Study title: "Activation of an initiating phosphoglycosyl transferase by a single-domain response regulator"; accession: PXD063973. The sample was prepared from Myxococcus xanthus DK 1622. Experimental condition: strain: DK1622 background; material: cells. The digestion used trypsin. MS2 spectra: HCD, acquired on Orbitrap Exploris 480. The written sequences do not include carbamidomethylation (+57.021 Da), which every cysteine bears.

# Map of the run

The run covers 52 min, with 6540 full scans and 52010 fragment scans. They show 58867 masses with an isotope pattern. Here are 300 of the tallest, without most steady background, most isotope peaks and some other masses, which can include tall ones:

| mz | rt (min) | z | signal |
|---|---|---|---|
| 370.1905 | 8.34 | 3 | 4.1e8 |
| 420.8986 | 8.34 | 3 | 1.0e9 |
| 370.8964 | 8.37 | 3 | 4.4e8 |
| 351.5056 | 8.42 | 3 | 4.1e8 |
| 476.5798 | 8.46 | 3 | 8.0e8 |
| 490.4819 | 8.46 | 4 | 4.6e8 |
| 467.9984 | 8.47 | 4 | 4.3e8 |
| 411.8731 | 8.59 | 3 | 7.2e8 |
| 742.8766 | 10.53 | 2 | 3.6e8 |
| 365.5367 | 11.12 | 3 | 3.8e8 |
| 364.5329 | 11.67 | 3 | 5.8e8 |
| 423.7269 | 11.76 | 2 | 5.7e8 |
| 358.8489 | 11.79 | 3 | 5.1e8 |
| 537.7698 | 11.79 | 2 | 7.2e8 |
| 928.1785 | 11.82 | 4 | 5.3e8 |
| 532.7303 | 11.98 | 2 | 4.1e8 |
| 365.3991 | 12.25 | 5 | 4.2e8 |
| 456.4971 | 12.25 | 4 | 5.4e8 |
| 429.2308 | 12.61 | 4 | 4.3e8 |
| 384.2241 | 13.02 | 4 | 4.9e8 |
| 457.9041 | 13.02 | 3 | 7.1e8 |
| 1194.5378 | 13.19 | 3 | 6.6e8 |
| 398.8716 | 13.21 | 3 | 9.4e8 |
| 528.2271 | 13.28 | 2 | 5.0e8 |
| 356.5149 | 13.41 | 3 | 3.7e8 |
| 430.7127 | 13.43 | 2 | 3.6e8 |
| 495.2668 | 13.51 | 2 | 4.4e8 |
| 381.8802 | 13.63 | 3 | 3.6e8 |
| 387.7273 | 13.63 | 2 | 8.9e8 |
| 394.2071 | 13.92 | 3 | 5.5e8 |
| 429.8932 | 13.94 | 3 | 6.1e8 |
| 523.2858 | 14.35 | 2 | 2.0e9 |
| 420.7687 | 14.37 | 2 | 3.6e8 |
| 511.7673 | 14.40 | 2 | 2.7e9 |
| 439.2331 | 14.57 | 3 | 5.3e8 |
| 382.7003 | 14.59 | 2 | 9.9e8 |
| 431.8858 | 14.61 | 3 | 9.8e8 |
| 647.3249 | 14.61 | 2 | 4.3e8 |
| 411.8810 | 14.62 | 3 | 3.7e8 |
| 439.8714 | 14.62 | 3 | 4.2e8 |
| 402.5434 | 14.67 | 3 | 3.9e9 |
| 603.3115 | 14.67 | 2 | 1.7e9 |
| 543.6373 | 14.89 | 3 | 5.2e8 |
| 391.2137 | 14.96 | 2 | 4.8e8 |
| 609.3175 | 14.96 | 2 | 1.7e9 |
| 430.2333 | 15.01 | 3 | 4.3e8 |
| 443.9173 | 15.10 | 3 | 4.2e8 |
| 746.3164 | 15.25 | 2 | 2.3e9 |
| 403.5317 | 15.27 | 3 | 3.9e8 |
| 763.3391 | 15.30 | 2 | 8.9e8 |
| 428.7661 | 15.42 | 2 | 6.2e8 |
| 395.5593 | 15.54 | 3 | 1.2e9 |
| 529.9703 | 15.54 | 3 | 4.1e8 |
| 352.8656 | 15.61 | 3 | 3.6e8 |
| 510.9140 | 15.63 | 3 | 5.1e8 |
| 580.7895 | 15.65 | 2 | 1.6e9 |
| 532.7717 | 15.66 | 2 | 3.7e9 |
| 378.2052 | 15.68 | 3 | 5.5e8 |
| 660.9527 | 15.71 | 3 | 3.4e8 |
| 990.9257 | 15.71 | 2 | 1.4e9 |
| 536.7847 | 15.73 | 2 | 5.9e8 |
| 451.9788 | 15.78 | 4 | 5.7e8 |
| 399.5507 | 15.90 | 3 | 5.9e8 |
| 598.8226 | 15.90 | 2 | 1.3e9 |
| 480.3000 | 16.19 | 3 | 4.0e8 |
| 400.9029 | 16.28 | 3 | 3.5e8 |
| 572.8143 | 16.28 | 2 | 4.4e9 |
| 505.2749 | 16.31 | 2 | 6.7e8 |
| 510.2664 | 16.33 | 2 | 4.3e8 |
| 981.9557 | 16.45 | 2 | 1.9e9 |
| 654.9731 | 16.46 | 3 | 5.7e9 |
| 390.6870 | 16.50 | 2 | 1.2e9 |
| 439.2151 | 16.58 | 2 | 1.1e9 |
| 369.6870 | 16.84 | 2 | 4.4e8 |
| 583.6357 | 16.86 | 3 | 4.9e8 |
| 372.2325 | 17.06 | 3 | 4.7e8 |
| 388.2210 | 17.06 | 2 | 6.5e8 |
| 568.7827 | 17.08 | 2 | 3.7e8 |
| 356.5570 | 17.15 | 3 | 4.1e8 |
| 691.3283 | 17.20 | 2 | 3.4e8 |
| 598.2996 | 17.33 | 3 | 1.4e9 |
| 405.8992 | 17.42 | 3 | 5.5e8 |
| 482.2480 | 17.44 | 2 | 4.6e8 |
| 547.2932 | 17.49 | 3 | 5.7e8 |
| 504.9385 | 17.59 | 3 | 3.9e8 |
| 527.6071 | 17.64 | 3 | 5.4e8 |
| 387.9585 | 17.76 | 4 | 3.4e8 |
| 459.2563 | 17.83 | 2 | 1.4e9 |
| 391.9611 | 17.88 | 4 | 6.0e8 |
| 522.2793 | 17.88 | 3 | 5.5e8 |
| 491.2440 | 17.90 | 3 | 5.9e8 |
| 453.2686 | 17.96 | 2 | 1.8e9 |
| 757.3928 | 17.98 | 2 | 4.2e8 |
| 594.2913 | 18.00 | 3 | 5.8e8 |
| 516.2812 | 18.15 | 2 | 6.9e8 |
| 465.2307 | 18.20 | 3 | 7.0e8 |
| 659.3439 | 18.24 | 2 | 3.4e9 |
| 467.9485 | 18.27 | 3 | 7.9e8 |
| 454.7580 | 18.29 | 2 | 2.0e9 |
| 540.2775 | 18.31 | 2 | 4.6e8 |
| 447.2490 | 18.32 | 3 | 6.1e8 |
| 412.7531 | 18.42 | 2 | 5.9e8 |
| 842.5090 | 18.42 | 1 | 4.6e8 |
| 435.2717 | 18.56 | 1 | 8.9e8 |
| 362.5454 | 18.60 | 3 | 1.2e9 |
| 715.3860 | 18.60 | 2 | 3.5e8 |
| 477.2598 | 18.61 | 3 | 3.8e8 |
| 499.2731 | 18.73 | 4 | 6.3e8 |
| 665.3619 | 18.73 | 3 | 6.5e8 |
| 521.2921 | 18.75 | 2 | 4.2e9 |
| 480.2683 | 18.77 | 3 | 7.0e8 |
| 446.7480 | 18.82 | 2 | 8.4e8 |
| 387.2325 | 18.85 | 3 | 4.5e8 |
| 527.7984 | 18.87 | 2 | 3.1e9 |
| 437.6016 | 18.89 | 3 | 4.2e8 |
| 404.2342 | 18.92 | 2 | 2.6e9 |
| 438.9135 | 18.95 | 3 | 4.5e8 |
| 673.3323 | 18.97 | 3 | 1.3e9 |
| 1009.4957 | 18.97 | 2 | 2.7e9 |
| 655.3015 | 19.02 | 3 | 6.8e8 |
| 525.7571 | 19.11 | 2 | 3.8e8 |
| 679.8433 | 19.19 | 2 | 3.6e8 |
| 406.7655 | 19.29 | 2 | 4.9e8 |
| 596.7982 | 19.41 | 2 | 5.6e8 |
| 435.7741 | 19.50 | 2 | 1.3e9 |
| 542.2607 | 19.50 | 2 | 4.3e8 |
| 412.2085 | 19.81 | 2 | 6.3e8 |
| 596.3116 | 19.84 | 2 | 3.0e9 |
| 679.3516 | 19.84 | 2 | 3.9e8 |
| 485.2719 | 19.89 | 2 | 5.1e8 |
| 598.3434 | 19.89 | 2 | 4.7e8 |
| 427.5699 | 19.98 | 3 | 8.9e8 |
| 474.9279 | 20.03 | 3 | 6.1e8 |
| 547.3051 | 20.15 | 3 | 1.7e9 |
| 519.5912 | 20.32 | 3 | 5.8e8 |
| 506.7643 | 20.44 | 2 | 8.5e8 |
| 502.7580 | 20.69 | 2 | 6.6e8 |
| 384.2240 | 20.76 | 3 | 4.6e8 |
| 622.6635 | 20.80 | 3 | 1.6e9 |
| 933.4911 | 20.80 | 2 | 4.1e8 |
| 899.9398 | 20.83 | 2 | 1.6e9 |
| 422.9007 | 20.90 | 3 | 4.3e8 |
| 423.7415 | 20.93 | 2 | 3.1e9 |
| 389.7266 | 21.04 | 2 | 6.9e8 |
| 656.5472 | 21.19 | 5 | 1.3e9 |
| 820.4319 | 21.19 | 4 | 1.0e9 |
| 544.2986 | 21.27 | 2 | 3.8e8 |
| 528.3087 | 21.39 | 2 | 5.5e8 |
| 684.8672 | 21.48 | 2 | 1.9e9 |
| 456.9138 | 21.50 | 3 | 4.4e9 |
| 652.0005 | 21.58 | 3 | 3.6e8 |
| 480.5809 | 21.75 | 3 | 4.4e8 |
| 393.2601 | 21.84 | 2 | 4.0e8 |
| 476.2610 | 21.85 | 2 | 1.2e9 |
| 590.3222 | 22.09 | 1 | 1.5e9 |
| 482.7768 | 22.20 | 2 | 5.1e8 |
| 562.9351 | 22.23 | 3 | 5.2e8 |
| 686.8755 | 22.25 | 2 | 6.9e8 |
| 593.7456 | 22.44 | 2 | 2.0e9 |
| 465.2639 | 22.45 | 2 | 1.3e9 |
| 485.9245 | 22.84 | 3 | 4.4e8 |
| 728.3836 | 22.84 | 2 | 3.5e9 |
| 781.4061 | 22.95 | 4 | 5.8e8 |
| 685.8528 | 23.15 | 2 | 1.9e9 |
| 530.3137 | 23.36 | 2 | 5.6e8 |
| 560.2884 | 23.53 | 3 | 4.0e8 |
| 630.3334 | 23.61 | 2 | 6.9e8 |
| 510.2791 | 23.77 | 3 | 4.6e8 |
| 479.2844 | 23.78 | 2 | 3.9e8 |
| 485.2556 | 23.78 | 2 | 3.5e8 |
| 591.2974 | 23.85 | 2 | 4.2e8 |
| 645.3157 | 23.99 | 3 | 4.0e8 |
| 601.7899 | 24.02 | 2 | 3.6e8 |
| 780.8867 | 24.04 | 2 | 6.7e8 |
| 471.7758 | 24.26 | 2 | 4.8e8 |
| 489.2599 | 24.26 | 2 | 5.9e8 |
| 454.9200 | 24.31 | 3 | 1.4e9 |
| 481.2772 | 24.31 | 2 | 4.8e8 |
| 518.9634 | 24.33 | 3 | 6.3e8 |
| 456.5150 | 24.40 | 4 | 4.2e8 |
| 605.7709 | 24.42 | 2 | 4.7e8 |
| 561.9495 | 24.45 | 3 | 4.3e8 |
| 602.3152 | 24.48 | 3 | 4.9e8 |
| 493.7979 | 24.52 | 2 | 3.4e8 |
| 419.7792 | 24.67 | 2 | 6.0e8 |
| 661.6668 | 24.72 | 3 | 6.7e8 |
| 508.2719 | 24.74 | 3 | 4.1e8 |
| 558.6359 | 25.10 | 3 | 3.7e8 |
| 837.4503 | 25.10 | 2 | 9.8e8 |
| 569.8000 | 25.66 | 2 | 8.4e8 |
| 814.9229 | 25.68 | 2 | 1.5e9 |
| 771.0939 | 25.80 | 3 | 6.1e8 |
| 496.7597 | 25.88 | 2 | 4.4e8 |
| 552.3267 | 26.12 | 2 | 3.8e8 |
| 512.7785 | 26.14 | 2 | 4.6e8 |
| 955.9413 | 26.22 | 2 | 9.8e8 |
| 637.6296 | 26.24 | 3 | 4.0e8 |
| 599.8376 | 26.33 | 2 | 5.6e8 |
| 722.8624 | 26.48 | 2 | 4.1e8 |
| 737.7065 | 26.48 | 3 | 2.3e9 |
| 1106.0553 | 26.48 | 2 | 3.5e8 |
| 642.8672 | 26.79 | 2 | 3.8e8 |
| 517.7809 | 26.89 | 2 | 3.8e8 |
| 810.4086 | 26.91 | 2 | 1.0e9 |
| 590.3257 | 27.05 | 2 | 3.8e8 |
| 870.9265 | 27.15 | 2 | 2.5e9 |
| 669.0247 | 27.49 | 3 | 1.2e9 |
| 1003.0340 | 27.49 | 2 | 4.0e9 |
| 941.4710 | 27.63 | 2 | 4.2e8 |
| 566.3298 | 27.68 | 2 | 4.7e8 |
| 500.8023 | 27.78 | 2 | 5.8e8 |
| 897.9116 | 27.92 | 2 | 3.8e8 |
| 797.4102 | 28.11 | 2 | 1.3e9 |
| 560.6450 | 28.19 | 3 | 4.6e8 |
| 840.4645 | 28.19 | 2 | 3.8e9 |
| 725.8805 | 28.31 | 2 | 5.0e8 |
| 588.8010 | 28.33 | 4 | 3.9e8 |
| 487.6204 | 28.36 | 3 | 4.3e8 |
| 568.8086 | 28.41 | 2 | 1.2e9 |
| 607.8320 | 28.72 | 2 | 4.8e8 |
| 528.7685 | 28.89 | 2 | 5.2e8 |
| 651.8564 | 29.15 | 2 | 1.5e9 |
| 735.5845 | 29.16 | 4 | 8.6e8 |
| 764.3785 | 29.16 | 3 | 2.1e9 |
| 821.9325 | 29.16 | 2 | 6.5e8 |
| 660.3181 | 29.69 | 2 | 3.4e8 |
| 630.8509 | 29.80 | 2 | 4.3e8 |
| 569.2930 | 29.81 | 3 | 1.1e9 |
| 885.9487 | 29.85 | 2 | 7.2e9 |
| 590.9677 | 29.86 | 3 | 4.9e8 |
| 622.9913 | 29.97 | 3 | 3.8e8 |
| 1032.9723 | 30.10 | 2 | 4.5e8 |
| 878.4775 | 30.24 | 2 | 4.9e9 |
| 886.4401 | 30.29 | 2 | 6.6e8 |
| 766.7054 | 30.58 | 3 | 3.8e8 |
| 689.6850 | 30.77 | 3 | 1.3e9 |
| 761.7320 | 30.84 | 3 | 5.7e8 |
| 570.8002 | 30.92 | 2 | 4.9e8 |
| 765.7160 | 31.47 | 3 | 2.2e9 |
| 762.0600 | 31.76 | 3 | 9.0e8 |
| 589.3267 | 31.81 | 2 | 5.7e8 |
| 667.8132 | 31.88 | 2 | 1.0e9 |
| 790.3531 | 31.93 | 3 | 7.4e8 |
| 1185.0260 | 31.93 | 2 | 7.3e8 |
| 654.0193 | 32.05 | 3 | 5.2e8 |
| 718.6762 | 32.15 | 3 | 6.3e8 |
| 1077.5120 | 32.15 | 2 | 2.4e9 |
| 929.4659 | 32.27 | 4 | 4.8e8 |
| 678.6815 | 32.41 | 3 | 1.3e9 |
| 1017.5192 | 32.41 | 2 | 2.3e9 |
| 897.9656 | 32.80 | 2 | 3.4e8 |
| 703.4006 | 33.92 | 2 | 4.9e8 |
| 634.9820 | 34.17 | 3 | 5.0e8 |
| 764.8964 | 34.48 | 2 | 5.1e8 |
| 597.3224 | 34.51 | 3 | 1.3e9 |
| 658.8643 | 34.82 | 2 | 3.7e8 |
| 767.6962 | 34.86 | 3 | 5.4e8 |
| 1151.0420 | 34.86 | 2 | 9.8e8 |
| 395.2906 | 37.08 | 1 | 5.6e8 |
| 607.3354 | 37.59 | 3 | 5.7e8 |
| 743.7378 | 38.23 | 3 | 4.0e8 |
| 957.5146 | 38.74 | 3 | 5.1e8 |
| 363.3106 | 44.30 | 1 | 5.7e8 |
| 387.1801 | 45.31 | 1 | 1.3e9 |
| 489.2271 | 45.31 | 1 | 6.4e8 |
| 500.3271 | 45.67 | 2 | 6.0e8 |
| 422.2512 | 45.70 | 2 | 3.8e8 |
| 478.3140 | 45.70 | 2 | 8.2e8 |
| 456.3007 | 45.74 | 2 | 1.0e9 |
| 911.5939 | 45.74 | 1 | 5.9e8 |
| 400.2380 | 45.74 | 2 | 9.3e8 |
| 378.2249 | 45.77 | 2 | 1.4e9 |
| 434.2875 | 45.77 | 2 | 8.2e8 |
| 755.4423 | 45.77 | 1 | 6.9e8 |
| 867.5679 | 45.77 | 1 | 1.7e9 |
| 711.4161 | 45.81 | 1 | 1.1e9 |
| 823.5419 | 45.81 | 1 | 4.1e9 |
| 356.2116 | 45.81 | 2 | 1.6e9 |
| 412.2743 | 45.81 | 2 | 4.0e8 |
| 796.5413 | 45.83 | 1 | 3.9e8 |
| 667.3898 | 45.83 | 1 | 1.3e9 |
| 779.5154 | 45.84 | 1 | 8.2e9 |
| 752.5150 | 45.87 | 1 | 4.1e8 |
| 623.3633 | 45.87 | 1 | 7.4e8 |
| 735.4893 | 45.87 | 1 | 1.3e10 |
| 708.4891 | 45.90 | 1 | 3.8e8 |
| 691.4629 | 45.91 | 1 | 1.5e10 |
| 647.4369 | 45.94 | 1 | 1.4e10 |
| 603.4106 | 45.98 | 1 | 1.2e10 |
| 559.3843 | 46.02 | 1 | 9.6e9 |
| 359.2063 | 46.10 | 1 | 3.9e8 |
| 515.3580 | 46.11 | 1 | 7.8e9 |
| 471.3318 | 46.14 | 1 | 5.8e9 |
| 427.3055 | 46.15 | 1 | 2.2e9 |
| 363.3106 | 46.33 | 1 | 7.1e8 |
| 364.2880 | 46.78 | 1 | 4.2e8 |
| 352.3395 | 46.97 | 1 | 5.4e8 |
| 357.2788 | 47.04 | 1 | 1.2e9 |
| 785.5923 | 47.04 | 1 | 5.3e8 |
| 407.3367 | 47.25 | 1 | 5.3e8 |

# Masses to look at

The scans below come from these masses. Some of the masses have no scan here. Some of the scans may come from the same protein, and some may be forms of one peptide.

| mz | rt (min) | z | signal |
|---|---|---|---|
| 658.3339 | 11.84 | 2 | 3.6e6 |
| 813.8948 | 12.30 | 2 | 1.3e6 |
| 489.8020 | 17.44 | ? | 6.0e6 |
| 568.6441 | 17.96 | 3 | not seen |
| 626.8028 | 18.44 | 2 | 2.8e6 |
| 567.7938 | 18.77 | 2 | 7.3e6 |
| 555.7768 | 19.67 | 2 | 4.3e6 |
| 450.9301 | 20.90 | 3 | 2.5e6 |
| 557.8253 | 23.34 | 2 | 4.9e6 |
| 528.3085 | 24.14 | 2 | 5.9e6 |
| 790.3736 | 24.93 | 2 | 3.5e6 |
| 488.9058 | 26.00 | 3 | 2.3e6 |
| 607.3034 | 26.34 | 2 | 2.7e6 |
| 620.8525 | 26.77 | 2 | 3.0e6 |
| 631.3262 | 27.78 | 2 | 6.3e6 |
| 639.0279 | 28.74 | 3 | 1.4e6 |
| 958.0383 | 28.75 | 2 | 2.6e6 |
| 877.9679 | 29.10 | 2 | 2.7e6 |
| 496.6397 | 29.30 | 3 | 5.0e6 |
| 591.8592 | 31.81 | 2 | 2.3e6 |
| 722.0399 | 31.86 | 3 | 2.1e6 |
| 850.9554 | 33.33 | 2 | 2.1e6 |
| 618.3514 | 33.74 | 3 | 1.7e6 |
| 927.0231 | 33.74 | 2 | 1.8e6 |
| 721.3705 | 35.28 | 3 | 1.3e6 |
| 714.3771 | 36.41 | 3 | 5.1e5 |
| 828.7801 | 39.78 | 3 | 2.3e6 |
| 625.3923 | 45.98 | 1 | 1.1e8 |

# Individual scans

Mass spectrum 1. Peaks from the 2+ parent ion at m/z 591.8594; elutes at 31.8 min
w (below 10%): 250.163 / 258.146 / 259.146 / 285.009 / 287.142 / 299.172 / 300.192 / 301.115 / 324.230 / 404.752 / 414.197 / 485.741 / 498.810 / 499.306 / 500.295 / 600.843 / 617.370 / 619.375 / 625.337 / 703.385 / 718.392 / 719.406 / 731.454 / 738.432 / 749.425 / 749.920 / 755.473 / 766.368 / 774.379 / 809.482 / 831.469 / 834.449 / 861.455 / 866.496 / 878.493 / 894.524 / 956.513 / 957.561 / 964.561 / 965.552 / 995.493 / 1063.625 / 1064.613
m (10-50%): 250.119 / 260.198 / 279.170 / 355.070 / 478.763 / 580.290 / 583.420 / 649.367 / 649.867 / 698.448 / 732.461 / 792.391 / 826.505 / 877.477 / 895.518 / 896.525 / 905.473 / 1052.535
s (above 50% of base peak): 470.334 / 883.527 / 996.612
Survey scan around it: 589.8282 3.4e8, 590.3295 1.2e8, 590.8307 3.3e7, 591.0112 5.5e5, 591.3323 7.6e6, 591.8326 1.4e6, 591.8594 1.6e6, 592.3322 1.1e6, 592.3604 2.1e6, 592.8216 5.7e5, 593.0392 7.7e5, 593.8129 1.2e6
Candidate sequences:
#1 SVLGQDLPLLK [very high, 99%]
Fragment matches:
260.20 → y2
299.17 → LGQ internal
300.19 → b3
301.12 → GQD internal
324.23 → LPL internal
404.75 → y7-H2O^2
414.20 → LGQD internal
470.33 → y4
498.81 → y9^2
583.42 → y5
698.45 → y6
809.48 → y7-NH3
826.51 → y7
866.50 → y8-NH3
883.53 → y8
996.61 → y9

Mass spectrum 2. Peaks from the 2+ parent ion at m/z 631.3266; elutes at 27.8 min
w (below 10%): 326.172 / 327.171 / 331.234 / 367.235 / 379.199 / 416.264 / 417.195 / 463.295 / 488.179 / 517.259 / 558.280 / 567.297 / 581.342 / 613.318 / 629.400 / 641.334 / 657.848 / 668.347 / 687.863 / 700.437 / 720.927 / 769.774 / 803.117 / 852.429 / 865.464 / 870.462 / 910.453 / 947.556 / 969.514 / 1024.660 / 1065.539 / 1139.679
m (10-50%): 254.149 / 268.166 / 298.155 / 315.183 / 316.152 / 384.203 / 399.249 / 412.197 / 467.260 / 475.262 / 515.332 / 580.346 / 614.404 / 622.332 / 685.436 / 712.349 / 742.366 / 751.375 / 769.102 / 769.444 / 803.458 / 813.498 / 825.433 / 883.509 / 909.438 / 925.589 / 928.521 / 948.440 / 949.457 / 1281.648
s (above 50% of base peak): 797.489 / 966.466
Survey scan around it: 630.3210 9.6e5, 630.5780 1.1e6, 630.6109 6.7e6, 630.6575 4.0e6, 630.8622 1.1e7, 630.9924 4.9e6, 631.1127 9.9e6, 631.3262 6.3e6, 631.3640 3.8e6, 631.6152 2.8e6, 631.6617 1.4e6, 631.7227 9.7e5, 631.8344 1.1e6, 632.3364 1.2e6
Candidate sequences:
#1 EGFDGAAVVGALR [high, 90%]
Fragment matches:
416.26 → y4
488.18 → b5-H2O
515.33 → y5
614.40 → y6
622.33 → precursor-H2O^2
685.44 → y7
813.50 → y9
928.52 → y10
Apparently also in the isolation window: LTGPAWKPEVTSLDVKPAVAQIAK (4+, m/z 630.61): y3 331.23, y6 629.40, y7 700.44, y8 797.49, y9 925.59, y10 1024.66, y11 1139.68

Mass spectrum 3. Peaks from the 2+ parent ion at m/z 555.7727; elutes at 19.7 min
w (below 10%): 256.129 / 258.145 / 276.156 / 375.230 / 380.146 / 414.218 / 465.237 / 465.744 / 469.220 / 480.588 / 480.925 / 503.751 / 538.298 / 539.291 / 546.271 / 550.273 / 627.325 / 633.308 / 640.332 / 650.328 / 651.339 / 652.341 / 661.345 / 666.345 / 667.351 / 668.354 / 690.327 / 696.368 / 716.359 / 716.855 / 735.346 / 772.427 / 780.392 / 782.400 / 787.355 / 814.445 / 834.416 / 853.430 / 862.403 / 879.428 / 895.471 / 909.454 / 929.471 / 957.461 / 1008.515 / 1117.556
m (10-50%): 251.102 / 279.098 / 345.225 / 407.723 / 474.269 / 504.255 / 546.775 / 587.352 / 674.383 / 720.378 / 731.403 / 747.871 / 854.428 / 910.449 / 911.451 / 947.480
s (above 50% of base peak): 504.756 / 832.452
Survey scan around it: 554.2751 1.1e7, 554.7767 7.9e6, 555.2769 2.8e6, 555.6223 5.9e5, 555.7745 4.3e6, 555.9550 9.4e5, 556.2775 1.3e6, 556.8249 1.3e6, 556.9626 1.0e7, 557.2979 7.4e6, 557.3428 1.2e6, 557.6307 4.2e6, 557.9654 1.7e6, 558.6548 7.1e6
Candidate sequences:
#1 YDTGSLELGR [very high, 99%]
Fragment matches:
251.10 → a2
258.15 → GSL internal
279.10 → b2
345.23 → y3
380.15 → b3
407.72 → y8-H2O^2
465.24 → y9-H2O^2
474.27 → y4
546.78 → precursor-H2O^2
587.35 → y5
674.38 → y6
731.40 → y7
814.45 → y8-H2O
832.45 → y8
929.47 → y9-H2O
947.48 → y9

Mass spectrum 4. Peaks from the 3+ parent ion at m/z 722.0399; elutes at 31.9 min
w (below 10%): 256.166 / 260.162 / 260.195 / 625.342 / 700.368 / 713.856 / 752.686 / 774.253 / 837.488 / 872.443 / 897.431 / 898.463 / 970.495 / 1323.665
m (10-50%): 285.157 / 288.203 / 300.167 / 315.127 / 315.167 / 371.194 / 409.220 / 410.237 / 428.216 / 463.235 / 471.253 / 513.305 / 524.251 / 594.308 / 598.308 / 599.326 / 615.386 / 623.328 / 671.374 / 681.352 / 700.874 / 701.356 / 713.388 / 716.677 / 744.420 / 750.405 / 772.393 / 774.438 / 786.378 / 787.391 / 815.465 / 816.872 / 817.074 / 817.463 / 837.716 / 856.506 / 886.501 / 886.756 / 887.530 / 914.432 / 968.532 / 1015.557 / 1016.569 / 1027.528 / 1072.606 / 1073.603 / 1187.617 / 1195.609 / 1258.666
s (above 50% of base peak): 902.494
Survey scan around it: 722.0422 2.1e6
Candidate sequences:
#1 AEVAGAAASLGAPALQYVDYAR [high, 90%]
Fragment matches:
371.19 → b4
409.22 → y3
428.22 → b5
524.25 → y4
598.31 → y10^2
786.38 → y6
898.46 → b11
914.43 → y7
1027.53 → y8
1195.61 → y10
1323.67 → y12

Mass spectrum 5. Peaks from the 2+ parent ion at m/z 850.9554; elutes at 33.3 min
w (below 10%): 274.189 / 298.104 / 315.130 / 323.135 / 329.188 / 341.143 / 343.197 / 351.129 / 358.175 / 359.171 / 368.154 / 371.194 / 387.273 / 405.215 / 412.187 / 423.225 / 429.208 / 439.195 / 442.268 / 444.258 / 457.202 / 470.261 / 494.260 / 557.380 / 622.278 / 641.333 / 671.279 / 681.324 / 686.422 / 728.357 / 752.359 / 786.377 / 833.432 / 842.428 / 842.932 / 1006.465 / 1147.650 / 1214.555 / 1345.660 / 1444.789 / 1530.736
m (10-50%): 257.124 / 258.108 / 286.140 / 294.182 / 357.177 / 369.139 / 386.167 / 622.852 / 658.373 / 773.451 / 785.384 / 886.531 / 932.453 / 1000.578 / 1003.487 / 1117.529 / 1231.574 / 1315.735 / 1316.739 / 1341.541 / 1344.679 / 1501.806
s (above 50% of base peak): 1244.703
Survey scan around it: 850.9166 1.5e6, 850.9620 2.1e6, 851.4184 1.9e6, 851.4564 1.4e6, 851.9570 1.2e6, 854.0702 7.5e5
Candidate sequences:
#1 AQGEAPFNLSEGLLVR [very high, 99%]
Fragment matches:
257.12 → b3
258.11 → GEA internal
274.19 → y2
315.13 → QGE internal
358.18 → a4
359.17 → PFN internal
368.15 → b4-H2O
369.14 → b4-NH3
386.17 → b4
387.27 → y3
429.21 → a5
439.20 → b5-H2O
457.20 → b5
557.38 → y5
622.85 → y11^2
658.37 → y12^2
686.42 → y6
773.45 → y7
842.43 → precursor-NH3^2
842.93 → precursor-NH3^2 isotope
886.53 → y8
1000.58 → y9
1147.65 → y10
1244.70 → y11
1315.74 → y12
1316.74 → y12 isotope
1444.79 → y13
1501.81 → y14

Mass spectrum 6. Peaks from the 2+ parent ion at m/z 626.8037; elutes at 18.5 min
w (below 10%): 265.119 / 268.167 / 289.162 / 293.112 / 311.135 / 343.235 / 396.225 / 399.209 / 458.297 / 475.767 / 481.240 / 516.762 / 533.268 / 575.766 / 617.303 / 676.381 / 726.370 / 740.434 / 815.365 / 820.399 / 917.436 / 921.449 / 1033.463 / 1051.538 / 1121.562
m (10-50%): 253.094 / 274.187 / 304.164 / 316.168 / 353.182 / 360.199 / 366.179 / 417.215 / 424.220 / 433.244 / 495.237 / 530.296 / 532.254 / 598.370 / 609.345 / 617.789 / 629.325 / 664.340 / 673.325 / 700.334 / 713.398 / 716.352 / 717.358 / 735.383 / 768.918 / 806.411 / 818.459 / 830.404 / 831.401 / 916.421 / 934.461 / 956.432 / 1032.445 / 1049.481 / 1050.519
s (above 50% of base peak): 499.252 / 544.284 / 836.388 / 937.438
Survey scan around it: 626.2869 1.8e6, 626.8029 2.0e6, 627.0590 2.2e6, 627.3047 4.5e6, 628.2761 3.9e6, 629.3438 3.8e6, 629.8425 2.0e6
Candidate sequences:
#1 MALTYEPSNAR [very high, 99%]
Fragment matches:
316.17 → b3
360.20 → y3
399.21 → b4-H2O
417.22 → b4
516.76 → y9-H2O^2
544.28 → y5
673.33 → y6
836.39 → y7
937.44 → y8
1050.52 → y9
1121.56 → y10

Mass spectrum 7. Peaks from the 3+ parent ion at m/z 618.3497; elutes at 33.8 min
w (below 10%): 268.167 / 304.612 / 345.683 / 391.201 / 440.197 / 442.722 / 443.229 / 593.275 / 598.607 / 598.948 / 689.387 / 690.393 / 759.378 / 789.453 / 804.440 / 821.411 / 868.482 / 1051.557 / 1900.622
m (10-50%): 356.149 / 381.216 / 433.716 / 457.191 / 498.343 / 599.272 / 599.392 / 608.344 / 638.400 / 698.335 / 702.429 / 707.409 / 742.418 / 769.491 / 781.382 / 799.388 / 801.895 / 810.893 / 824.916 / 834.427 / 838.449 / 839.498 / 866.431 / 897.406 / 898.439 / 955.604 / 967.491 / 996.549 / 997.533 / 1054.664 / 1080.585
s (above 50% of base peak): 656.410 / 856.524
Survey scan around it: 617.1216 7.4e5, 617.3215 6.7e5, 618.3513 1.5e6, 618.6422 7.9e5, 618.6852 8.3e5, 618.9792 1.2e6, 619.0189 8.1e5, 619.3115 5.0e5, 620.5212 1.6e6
Candidate sequences:
#1 VTPEETAAVVSIGTPLLR [high, 90%]
Fragment matches:
356.15 → PEE internal
498.34 → y4
599.27 → PEETAA internal
599.39 → y5
638.40 → y6-H2O
656.41 → y6
769.49 → y7
781.38 → b8-H2O
799.39 → b8
839.50 → y8-NH3
856.52 → y8
868.48 → y17-H2O^2
898.44 → b9
955.60 → y9
997.53 → b10
1054.66 → y10

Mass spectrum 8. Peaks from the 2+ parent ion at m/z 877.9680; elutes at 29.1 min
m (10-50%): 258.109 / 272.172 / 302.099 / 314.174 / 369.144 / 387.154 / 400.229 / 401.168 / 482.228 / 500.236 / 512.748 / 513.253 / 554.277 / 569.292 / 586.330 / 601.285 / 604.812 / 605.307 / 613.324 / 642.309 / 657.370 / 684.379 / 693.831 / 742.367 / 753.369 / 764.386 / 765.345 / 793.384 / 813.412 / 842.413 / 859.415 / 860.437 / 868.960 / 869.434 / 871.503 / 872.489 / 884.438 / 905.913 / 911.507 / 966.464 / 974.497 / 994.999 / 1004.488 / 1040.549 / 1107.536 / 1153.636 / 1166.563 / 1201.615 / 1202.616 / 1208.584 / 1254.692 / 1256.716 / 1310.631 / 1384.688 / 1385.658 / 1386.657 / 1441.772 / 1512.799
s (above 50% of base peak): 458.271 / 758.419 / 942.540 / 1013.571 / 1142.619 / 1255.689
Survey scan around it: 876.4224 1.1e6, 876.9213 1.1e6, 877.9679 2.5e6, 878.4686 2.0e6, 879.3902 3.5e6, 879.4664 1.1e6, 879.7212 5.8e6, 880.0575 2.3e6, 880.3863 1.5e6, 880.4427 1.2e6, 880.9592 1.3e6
Candidate sequences:
#1 IEAGEIEAALTAQPSVR [very high, 99%]
Fragment matches:
258.11 → EAG internal
314.17 → b3
387.15 → EAGE internal
458.27 → y4
482.23 → b5-H2O
500.24 → b5
586.33 → y5
613.32 → b6
657.37 → y6
742.37 → b7
758.42 → y7
813.41 → b8
868.96 → precursor-H2O^2
871.50 → y8
884.44 → b9
942.54 → y9
1013.57 → y10
1142.62 → y11
1255.69 → y12
1441.77 → y14
1512.80 → y15

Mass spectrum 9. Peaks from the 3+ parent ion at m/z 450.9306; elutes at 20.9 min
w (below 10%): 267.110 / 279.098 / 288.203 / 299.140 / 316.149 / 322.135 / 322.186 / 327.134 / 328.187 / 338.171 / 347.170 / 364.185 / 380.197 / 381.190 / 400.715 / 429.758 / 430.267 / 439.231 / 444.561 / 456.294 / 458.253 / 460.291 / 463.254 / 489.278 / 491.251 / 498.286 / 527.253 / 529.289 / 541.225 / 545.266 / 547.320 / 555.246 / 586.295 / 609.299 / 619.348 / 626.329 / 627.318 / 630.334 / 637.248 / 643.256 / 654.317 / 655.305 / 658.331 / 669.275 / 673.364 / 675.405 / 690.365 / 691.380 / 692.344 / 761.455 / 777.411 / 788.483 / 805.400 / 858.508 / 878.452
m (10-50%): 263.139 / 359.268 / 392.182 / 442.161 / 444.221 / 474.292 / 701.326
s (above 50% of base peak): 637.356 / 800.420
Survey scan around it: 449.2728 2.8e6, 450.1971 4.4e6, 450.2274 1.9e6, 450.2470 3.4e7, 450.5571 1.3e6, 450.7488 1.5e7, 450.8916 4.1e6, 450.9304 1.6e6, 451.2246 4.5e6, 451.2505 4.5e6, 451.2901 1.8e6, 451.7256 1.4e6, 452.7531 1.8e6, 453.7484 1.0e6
Candidate sequences:
#1 LLEHPTISTLAR [high, 90%]
Fragment matches:
429.76 → y8^2
460.29 → y4
489.28 → y9-H2O^2
498.29 → y9^2
547.32 → y5
619.35 → y11^2
673.36 → b6-H2O
691.38 → b6
761.46 → y7
858.51 → y8
Apparently also in the isolation window: RGPFAEFTPGDR (3+, m/z 450.56): y3 347.17, y4 444.22, b4 458.25, b5 529.29, y5 545.27, b6 658.33, y6 692.34, b7 805.40

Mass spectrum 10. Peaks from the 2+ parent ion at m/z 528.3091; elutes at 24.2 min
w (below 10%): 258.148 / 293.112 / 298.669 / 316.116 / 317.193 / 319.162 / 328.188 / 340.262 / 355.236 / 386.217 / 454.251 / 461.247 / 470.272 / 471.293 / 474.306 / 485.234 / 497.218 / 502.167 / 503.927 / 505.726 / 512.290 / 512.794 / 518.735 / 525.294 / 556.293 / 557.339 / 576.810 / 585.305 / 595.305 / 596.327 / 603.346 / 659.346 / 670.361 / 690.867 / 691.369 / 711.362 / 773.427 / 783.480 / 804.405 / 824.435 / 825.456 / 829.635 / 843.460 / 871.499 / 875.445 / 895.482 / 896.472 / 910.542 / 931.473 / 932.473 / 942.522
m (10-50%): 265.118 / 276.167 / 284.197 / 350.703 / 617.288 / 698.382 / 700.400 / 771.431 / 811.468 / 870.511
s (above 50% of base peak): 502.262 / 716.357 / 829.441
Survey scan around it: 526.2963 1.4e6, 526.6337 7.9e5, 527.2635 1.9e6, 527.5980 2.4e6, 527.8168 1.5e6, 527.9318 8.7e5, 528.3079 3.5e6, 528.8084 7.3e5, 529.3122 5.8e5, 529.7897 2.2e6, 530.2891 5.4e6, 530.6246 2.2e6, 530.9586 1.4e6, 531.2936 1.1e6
Candidate sequences:
#1 LLIVDPETR [very high, 99%]
Fragment matches:
276.17 → y2
328.19 → IVD internal
340.26 → b3
485.23 → y4-NH3
502.26 → y4
617.29 → y5
716.36 → y6
829.44 → y7
942.52 → y8

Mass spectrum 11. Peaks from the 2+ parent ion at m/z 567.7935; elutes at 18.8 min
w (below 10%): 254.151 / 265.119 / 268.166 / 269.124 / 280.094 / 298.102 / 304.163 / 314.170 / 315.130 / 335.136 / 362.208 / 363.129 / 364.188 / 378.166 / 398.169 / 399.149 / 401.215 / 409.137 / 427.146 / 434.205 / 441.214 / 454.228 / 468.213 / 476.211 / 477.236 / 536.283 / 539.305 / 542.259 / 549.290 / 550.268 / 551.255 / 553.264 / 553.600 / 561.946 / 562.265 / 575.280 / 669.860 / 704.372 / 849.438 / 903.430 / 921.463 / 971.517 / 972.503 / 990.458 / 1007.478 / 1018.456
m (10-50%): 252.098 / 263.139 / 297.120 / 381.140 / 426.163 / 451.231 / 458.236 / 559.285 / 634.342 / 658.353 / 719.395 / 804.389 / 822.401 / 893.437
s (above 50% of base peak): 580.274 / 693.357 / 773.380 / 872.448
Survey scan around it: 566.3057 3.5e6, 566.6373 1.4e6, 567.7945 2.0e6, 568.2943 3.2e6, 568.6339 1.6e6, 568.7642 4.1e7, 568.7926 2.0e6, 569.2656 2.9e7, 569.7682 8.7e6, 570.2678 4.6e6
Candidate sequences:
#1 YVVDVTGPER [very high, 99%]
Fragment matches:
263.14 → b2
304.16 → y2
314.17 → VVD internal
362.21 → b3
401.22 → y3
441.21 → y4-NH3
458.24 → y4
477.24 → b4
542.26 → y5-NH3
559.29 → y5
658.35 → y6
773.38 → y7
872.45 → y8
971.52 → y9
Apparently also in the isolation window: ENAELEFER (2+, m/z 568.76): b3 315.13, y3 451.23, y4 580.27, y5 693.36, y6 822.40, y7 893.44, y8 1007.48

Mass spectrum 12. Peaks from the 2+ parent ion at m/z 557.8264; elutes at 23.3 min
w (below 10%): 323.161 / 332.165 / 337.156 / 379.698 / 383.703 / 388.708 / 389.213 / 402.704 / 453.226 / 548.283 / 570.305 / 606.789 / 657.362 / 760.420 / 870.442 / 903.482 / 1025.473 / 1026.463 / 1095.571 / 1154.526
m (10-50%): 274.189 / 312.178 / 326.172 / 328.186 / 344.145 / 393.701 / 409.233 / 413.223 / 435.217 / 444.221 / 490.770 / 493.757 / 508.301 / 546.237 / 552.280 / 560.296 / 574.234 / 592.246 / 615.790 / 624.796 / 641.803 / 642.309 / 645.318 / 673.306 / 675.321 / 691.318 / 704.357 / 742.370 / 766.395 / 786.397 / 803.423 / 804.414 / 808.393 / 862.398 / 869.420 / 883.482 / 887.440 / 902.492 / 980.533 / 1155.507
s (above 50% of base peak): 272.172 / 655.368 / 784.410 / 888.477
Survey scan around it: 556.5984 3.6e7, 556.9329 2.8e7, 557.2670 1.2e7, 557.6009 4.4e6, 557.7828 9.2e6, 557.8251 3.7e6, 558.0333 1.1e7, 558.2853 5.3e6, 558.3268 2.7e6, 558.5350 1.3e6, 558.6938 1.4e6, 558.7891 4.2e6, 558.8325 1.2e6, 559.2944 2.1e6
Candidate sequences:
#1 LVVVSEVDVR [high, 90%]
Fragment matches:
274.19 → y2
389.21 → y3
393.70 → y7-NH3^2
704.36 → y6
786.40 → y7-NH3
803.42 → y7
902.49 → y8
Apparently also in the isolation window: ETSHHVLTVEDPVEFVHPR (4+, m/z 557.78): y2 272.17, y3 409.23, y4 508.30, b5 592.25, y5 655.37, b6 691.32, y6 784.41, y7 883.48, y8 980.53

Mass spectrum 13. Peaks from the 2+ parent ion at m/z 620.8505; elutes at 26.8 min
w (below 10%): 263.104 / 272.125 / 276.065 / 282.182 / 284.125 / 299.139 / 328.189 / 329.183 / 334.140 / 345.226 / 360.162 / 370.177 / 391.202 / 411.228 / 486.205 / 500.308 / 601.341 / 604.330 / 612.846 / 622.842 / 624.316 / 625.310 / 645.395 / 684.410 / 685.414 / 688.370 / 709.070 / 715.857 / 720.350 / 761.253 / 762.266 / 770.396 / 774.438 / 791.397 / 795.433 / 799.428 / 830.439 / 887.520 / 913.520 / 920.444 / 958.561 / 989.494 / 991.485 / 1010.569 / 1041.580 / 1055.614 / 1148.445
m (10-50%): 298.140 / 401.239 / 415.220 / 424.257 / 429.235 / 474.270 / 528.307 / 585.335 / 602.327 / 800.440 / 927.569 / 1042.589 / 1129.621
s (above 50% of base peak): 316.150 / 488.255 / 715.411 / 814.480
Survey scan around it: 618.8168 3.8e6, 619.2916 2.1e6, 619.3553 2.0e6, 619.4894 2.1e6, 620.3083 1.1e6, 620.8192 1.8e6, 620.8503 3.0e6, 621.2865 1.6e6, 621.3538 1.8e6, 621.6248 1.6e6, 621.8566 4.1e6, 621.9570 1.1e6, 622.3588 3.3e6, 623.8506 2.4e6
Candidate sequences:
#1 LSGALDVPALER [high, 90%]
Fragment matches:
329.18 → b4
424.26 → b5-H2O
585.34 → y5
684.41 → y6
799.43 → y7

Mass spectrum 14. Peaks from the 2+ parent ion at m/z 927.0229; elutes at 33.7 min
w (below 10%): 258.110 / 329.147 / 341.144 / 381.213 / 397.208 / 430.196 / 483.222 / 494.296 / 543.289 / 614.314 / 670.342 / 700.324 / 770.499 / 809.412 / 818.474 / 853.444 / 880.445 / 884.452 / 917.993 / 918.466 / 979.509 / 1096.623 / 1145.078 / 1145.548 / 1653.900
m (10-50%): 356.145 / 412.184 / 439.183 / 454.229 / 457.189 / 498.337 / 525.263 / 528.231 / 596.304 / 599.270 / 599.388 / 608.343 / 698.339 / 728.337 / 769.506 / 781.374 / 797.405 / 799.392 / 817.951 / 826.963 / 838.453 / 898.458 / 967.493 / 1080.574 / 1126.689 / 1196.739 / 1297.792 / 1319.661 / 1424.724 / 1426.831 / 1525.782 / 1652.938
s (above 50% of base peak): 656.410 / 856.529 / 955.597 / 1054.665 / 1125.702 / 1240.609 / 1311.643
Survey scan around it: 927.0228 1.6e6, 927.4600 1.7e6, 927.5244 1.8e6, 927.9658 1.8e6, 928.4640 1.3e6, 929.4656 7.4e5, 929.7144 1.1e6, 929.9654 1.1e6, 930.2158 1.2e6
The same neutral mass as scan 7, in a different charge state and at about the same time. Recurring here: that scan's b9, y4, y5, y6, y7, y8, y9 and y10.
Candidate sequences:
#1 VTPEETAAVVSIGTPLLR [very high, 99%]
Fragment matches:
356.15 → PEE internal
498.34 → y4
528.23 → PEETA internal
599.27 → PEETAA internal
599.39 → y5
656.41 → y6
728.34 → b7
769.51 → y7
781.37 → b8-H2O
799.39 → b8
817.95 → y16-H2O^2
826.96 → y16^2
856.53 → y8
880.45 → b9-H2O
898.46 → b9
955.60 → y9
979.51 → b10-H2O
1054.67 → y10
1125.70 → y11
1196.74 → y12
1297.79 → y13
1426.83 → y14
1652.94 → y16

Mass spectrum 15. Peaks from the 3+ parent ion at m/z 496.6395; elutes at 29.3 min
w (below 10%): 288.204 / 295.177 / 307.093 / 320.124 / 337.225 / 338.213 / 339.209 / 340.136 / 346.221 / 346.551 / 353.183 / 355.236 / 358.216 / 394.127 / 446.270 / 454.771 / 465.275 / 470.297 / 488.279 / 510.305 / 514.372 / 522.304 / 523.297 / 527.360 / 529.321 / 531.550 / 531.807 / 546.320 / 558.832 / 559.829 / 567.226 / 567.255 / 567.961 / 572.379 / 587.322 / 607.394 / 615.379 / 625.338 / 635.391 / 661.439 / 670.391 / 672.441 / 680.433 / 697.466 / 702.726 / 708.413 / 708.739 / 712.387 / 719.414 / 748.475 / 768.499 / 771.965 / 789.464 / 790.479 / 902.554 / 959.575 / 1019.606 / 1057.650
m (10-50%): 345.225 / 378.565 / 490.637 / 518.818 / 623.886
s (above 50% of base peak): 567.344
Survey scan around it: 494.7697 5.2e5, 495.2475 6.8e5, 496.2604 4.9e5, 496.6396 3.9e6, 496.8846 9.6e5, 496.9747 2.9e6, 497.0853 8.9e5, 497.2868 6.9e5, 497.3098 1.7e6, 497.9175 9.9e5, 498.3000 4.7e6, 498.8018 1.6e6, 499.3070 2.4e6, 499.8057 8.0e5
Candidate sequences:
#1 QLLPPLRPLDVAR [very high, 99%]
Fragment matches:
337.23 → b3-H2O
338.21 → b3-NH3
345.23 → y3
355.24 → b3
378.57 → y10^3
470.30 → y8^2
490.64 → precursor-H2O^3
510.31 → y9-NH3^2
518.82 → y9^2
558.83 → y10-NH3^2
567.34 → y10^2
615.38 → y11-NH3^2
623.89 → y11^2
670.39 → y6
680.43 → y12^2
1019.61 → y9-NH3

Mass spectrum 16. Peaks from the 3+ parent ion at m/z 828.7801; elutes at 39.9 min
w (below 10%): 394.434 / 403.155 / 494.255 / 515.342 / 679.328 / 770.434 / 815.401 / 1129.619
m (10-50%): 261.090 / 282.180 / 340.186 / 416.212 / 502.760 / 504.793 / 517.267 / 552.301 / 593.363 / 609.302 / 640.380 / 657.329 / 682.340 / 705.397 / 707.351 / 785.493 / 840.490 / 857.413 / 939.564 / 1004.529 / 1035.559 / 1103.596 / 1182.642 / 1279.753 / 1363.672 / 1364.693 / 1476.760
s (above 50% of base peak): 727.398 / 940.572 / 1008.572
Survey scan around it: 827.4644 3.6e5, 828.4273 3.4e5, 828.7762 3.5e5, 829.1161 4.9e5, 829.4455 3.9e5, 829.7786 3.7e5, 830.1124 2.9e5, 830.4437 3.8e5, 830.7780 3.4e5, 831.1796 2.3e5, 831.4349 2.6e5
Candidate sequences:
#1 LPEHMVPSLVMELPALPLTPN[Deamidated]GK [high, 85%]
Fragment matches:
261.09 → ME internal
282.18 → LPA internal
340.19 → b3
416.21 → y4
502.76 → b9^2
504.79 → y10^2
517.27 → y5
552.30 → b10^2
593.36 → PALPLT internal
657.33 → PSLVME internal
682.34 → b12^2
707.35 → b6
727.40 → y7
840.49 → y8
1004.53 → b9
1008.57 → y10
1103.60 → b10
1363.67 → b12
1364.69 → y13-NH3
1476.76 → b13

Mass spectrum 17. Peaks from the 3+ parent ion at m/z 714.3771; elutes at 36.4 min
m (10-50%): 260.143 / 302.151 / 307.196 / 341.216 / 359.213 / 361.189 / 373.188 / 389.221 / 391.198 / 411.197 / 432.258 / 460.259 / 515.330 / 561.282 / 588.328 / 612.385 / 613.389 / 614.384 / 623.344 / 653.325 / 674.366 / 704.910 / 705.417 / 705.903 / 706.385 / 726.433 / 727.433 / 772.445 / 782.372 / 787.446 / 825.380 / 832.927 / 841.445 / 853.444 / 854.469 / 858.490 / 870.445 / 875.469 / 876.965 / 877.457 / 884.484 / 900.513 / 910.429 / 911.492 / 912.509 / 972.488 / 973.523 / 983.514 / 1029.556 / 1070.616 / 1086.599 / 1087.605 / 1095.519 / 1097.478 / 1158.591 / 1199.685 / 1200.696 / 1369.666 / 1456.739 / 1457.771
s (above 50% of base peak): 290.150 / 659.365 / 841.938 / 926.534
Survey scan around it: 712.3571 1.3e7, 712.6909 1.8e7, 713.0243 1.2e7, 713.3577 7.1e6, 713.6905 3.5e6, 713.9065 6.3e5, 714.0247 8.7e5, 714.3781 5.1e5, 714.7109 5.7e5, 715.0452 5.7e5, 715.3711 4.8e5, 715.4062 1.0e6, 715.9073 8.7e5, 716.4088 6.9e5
Candidate sequences:
#1 AAFVAPQGQLEEQIAQVWR [very high, 99%]
Fragment matches:
290.15 → b3
389.22 → b4
411.20 → PQGQ internal
460.26 → b5
588.33 → y4
653.33 → PQGQLE internal
659.37 → y5
772.45 → y6
832.93 → y14-NH3^2
841.45 → y14^2
870.45 → b9
876.97 → y15^2
900.51 → y7
983.51 → b10
1029.56 → y8
1158.59 → y9
1369.67 → b13
1456.74 → y12

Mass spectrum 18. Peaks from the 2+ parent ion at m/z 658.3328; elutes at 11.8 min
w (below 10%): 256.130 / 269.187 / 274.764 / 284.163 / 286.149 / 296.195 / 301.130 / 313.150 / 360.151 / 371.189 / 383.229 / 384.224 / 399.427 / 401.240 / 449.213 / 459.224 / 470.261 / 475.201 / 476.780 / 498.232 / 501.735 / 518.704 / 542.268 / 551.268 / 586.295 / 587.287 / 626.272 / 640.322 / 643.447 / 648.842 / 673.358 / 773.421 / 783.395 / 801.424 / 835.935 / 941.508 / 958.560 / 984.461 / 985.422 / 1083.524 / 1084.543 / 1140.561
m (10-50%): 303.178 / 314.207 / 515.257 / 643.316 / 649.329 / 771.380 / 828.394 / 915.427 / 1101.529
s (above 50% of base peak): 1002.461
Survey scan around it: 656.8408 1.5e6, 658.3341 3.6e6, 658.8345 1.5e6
Candidate sequences:
#1 TLVSSGQGAPDQR [very high, 99%]
Fragment matches:
286.15 → y2-NH3
296.20 → b3-H2O
303.18 → y2
314.21 → b3
360.15 → SSGQ internal
383.23 → b4-H2O
401.24 → b4
449.21 → y9-H2O^2
470.26 → b5-H2O
498.23 → y4-NH3
501.74 → y10^2
515.26 → y4
542.27 → y11-H2O^2
551.27 → y11^2
586.30 → y5
643.32 → y6
649.33 → precursor-H2O^2
673.36 → b7
771.38 → y7
783.40 → b9-H2O
828.39 → y8
915.43 → y9
1002.46 → y10
1083.52 → y11-H2O
1101.53 → y11

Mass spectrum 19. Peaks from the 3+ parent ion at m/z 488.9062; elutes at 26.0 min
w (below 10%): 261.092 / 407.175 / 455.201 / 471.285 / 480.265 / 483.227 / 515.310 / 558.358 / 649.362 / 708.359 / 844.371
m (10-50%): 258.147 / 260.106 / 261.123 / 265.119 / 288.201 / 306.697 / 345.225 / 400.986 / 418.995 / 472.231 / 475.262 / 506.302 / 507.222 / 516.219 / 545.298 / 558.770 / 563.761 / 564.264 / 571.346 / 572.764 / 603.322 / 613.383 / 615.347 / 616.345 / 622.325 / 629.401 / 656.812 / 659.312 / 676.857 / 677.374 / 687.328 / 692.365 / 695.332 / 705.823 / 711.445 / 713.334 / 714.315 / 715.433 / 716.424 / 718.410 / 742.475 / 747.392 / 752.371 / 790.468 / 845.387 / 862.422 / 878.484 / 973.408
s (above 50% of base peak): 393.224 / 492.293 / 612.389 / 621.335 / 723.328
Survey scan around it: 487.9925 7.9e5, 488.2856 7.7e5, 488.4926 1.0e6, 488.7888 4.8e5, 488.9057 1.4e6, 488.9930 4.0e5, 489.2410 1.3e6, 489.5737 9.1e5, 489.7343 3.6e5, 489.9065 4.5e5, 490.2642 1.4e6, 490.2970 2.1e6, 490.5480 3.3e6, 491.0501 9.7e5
Candidate sequences:
#1 WRPDGTMEFLGR [high, 90%]
Fragment matches:
345.23 → y3
475.26 → y4-NH3
483.23 → precursor-NH3^3
492.29 → y4
603.32 → y5-H2O
621.34 → y5
695.33 → b6-H2O
713.33 → b6
752.37 → y6
844.37 → b7
973.41 → b8

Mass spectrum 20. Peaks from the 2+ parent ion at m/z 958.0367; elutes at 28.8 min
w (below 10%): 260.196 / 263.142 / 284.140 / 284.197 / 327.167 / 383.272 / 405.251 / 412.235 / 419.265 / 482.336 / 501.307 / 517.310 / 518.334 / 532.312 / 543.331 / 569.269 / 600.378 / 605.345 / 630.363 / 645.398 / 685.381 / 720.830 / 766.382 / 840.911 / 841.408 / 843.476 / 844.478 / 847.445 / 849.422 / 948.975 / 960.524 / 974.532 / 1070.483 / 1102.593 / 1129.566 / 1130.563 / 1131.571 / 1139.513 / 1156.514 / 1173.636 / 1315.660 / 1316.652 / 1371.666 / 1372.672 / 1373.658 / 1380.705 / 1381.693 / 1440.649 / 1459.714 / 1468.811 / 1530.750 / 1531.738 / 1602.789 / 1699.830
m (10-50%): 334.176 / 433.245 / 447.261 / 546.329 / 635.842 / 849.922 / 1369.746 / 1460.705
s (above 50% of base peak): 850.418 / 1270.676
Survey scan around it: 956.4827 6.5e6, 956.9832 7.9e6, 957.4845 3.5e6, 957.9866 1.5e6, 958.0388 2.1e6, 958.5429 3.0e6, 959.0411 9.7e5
Candidate sequences:
#1 LVAYVVPAQGATVEASALR [high, 90%]
Fragment matches:
263.14 → YV internal
284.20 → b3
334.18 → VAY internal
419.27 → a4
433.25 → VAYV internal
447.26 → b4
517.31 → y5
518.33 → a5
546.33 → b5
635.84 → y13^2
645.40 → b6
685.38 → y14^2
974.53 → y10
1102.59 → y11
1270.68 → y13
1369.75 → y14
1468.81 → y15

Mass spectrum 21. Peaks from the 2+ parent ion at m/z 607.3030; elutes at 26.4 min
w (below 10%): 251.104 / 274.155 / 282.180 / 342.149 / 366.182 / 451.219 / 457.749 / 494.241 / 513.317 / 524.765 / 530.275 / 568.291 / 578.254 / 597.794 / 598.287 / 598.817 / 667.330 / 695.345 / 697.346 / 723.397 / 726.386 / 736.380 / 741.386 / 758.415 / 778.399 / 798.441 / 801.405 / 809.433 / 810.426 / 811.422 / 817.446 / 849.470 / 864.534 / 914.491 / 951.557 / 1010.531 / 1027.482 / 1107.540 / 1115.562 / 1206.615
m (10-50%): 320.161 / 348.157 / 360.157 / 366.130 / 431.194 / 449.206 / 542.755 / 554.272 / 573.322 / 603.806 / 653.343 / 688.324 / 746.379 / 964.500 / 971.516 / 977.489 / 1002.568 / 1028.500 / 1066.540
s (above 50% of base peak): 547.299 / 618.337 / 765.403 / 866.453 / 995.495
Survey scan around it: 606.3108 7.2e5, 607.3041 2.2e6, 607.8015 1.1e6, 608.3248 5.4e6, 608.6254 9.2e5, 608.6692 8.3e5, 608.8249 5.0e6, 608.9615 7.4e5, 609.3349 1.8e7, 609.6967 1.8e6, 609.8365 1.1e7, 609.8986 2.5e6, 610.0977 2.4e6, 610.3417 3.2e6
Candidate sequences:
#1 FAETFAPAGFR [very high, 99%]
Fragment matches:
274.16 → y5^2
320.16 → a3
348.16 → b3
431.19 → b4-H2O
449.21 → b4
524.77 → y10-H2O^2
530.28 → y5-NH3
547.30 → y5
578.25 → b5-H2O
598.29 → precursor-H2O^2
618.34 → y6
765.40 → y7
866.45 → y8
977.49 → y9-H2O
995.50 → y9
1066.54 → y10

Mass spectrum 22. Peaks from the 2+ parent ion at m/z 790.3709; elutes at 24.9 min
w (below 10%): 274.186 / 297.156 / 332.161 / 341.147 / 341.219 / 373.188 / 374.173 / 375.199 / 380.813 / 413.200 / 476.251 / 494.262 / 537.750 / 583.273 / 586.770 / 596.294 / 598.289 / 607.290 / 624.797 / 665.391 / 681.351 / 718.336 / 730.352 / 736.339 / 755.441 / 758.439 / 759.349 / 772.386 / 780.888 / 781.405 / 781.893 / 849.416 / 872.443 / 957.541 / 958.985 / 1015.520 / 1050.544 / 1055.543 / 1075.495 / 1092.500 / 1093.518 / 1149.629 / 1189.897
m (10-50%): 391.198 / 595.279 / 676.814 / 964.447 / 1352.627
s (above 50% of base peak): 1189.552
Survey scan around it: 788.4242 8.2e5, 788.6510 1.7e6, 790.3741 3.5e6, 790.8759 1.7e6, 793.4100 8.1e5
Candidate sequences:
#1 NLYPQDLEMTAER [very high, 99%]
Fragment matches:
341.15 → PQD internal
373.19 → b3-H2O
374.17 → b3-NH3
375.20 → y3
391.20 → b3
476.25 → y4
537.75 → y9-H2O^2
583.27 → PQDLE internal
586.77 → y10-NH3^2
595.28 → y10^2
598.29 → b5-H2O
607.29 → y5
676.81 → y11^2
736.34 → y6
849.42 → y7
964.45 → y8
1092.50 → y9
1189.55 → y10
1352.63 → y11

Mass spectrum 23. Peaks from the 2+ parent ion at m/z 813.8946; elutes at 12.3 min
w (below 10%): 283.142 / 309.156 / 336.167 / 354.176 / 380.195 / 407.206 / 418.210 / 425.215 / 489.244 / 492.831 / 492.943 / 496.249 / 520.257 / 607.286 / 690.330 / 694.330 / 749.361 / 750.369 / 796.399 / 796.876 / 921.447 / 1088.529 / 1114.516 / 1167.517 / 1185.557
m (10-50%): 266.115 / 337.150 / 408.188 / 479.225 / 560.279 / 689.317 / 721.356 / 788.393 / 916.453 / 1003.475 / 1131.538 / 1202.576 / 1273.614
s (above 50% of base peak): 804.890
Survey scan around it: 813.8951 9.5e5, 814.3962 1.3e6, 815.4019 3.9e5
Candidate sequences:
#1 QGPAAAQSQVEAAQDR [very high, 99%]
Fragment matches:
266.12 → b3-NH3
283.14 → b3
336.17 → b4-H2O
337.15 → b4-NH3
354.18 → b4
407.21 → b5-H2O
408.19 → b5-NH3
418.21 → y3
425.22 → b5
479.23 → b6-NH3
489.24 → y4
496.25 → b6
560.28 → y5
607.29 → b7-NH3
689.32 → y6
721.36 → y14^2
788.39 → y7
804.89 → precursor-H2O^2
916.45 → y8
921.45 → b10-NH3
1003.48 → y9
1114.52 → y10-NH3
1131.54 → y10
1185.56 → y11-NH3
1202.58 → y11
1273.61 → y12

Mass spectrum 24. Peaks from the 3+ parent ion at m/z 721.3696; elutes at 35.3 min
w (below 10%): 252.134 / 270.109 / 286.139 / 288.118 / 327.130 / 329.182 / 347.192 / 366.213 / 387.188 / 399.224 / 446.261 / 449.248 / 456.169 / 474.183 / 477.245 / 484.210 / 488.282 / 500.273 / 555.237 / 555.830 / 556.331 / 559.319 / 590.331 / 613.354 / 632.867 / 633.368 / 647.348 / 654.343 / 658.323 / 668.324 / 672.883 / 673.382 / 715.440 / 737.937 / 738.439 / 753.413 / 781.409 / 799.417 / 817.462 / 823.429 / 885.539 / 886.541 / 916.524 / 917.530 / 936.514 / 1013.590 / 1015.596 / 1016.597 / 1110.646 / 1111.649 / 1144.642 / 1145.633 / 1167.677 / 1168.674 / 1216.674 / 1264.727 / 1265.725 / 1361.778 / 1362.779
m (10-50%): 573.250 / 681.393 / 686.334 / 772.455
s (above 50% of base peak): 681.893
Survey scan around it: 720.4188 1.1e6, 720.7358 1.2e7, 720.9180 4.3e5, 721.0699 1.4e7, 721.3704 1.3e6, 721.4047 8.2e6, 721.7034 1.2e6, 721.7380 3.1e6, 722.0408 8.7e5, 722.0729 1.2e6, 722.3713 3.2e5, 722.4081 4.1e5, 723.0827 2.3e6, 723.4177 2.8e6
Candidate sequences:
#1 TPDAVAVVAEDGTLTYAELAR [high, 90%]
Fragment matches:
286.14 → a3
488.28 → y4
559.32 → y5
654.34 → b7
753.41 → b8
823.43 → y7
936.51 → y8
Apparently also in the isolation window: DATGEVIIPPGPQLGGLVVEAK (3+, m/z 720.74): b3 288.12, y3 347.19, y4 446.26, b5 474.18, b6 573.25, b7 686.33, y8 772.46, b8 799.42, y9 885.54, y10 1013.59, y11 1110.65, y12 1167.68, y13 1264.73, y14 1361.78

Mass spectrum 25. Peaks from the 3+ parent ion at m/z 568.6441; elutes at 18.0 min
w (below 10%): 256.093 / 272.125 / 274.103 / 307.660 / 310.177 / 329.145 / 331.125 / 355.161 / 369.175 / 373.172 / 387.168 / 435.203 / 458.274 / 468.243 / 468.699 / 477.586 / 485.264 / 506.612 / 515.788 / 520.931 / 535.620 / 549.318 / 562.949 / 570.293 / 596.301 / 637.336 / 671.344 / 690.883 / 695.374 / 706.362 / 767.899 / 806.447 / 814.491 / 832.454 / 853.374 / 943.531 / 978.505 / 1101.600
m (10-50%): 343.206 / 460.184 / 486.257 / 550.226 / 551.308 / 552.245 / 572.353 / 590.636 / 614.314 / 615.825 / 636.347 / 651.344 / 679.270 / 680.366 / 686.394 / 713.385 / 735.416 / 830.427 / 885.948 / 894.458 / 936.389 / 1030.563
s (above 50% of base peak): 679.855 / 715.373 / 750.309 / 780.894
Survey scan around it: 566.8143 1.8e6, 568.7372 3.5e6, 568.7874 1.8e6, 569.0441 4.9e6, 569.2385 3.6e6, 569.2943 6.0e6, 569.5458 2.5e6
Candidate sequences:
#1 VSHANILHNESLITR [low, 60%]
Fragment matches:
485.26 → y8^2
506.61 → y13^3
535.62 → y14^3
690.88 → y12^2
706.36 → b13-NH3^2
735.42 → b7
832.45 → y7
Apparently also in the isolation window: VGDTIQVMAGAEASEKNPATKR (4+, m/z 569.04): b3 272.13, b4 373.17, b5 486.26, y5 572.35, b6 614.31, y6 686.39, b7 713.39, y7 814.49, y8 943.53, y9 1030.56, y10 1101.60

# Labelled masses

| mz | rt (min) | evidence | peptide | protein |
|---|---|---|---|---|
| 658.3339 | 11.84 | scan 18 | TLVSSGQGAPDQR | Non-ribosomal peptide synthase (Q1D3S3) |
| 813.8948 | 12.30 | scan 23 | QGPAAAQSQVEAAQDR | Non-ribosomal peptide synthase (Q1D3S3) |
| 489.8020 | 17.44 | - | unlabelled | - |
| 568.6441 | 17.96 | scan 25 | VSHANILHNESLITR (uncertain) | Non-ribosomal peptide synthase (Q1D3S3), if the peptide is right |
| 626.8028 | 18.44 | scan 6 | MALTYEPSNAR | DnaJ domain protein (Q1D8R1) |
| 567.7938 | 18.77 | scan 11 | YVVDVTGPER | DnaJ domain protein (Q1D8R1) |
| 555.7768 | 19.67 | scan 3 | YDTGSLELGR | Non-ribosomal peptide synthase (Q1D3S3) |
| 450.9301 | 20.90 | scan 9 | LLEHPTISTLAR | Non-ribosomal peptide synthase (Q1D3S3) |
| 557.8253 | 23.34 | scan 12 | LVVVSEVDVR | Non-ribosomal peptide synthase (Q1D3S3) |
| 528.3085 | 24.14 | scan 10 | LLIVDPETR | Non-ribosomal peptide synthase (Q1D3S3) |
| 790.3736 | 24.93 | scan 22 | NLYPQDLEMTAER | Non-ribosomal peptide synthase (Q1D3S3) |
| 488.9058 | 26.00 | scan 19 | WRPDGTMEFLGR | Non-ribosomal peptide synthase (Q1D3S3) |
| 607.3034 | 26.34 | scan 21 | FAETFAPAGFR | Non-ribosomal peptide synthase (Q1D3S3) |
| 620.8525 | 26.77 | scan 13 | LSGALDVPALER | Non-ribosomal peptide synthase (Q1D3S3) |
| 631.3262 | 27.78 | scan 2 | EGFDGAAVVGALR | Non-ribosomal peptide synthase (Q1D3S3) |
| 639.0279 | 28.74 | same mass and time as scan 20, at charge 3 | LVAYVVPAQGATVEASALR | Non-ribosomal peptide synthase (Q1D3S3) |
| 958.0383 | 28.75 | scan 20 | LVAYVVPAQGATVEASALR | Non-ribosomal peptide synthase (Q1D3S3) |
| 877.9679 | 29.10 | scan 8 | IEAGEIEAALTAQPSVR | Non-ribosomal peptide synthase (Q1D3S3) |
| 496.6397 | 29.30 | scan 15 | QLLPPLRPLDVAR | Non-ribosomal peptide synthase (Q1D3S3) |
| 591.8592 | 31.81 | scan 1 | SVLGQDLPLLK | Non-ribosomal peptide synthase (Q1D3S3) |
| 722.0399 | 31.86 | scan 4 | AEVAGAAASLGAPALQYVDYAR | Non-ribosomal peptide synthase (Q1D3S3) |
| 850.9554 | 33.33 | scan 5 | AQGEAPFNLSEGLLVR | Non-ribosomal peptide synthase (Q1D3S3) |
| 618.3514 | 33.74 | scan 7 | VTPEETAAVVSIGTPLLR | Non-ribosomal peptide synthase (Q1D3S3) |
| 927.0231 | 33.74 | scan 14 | VTPEETAAVVSIGTPLLR | Non-ribosomal peptide synthase (Q1D3S3) |
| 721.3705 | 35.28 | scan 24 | TPDAVAVVAEDGTLTYAELAR | Non-ribosomal peptide synthase (Q1D3S3) |
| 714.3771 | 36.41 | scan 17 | AAFVAPQGQLEEQIAQVWR | Non-ribosomal peptide synthase (Q1D3S3) |
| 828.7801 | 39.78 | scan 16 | LPEHMVPSLVMELPALPLTPN[Deamidated]GK | Non-ribosomal peptide synthase (Q1D3S3) |
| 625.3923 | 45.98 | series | likely a PEG-type polymer or detergent, one of a series 44.026 Da apart in neutral mass | - |

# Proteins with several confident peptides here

- Scans 1, 2, 3, 4, 5, 7, 8, 9, 10, 12, 13, 14, 15, 16, 17, 18, 19, 20, 21, 22, 23 and 24: 21 peptides of Non-ribosomal peptide synthase (MXAN_4532, Q1D3S3). These scans cover residues 317-327, 358-367, 382-403, 478-490, 513-535, 742-753, 778-790, 811-826, 866-887, 1186-1206, 1844-1861, 1926-1937, 1949-1965, 1981-1999, 2006-2028, 2045-2063, 2096-2118 and 2122-2137 of its 2154 residues. Scan 25 may belong here too.
- Scans 6 and 11: 2 peptides of DnaJ domain protein (MXAN_2745, Q1D8R1). These scans cover residues 116-125 and 182-192 of its 218 residues.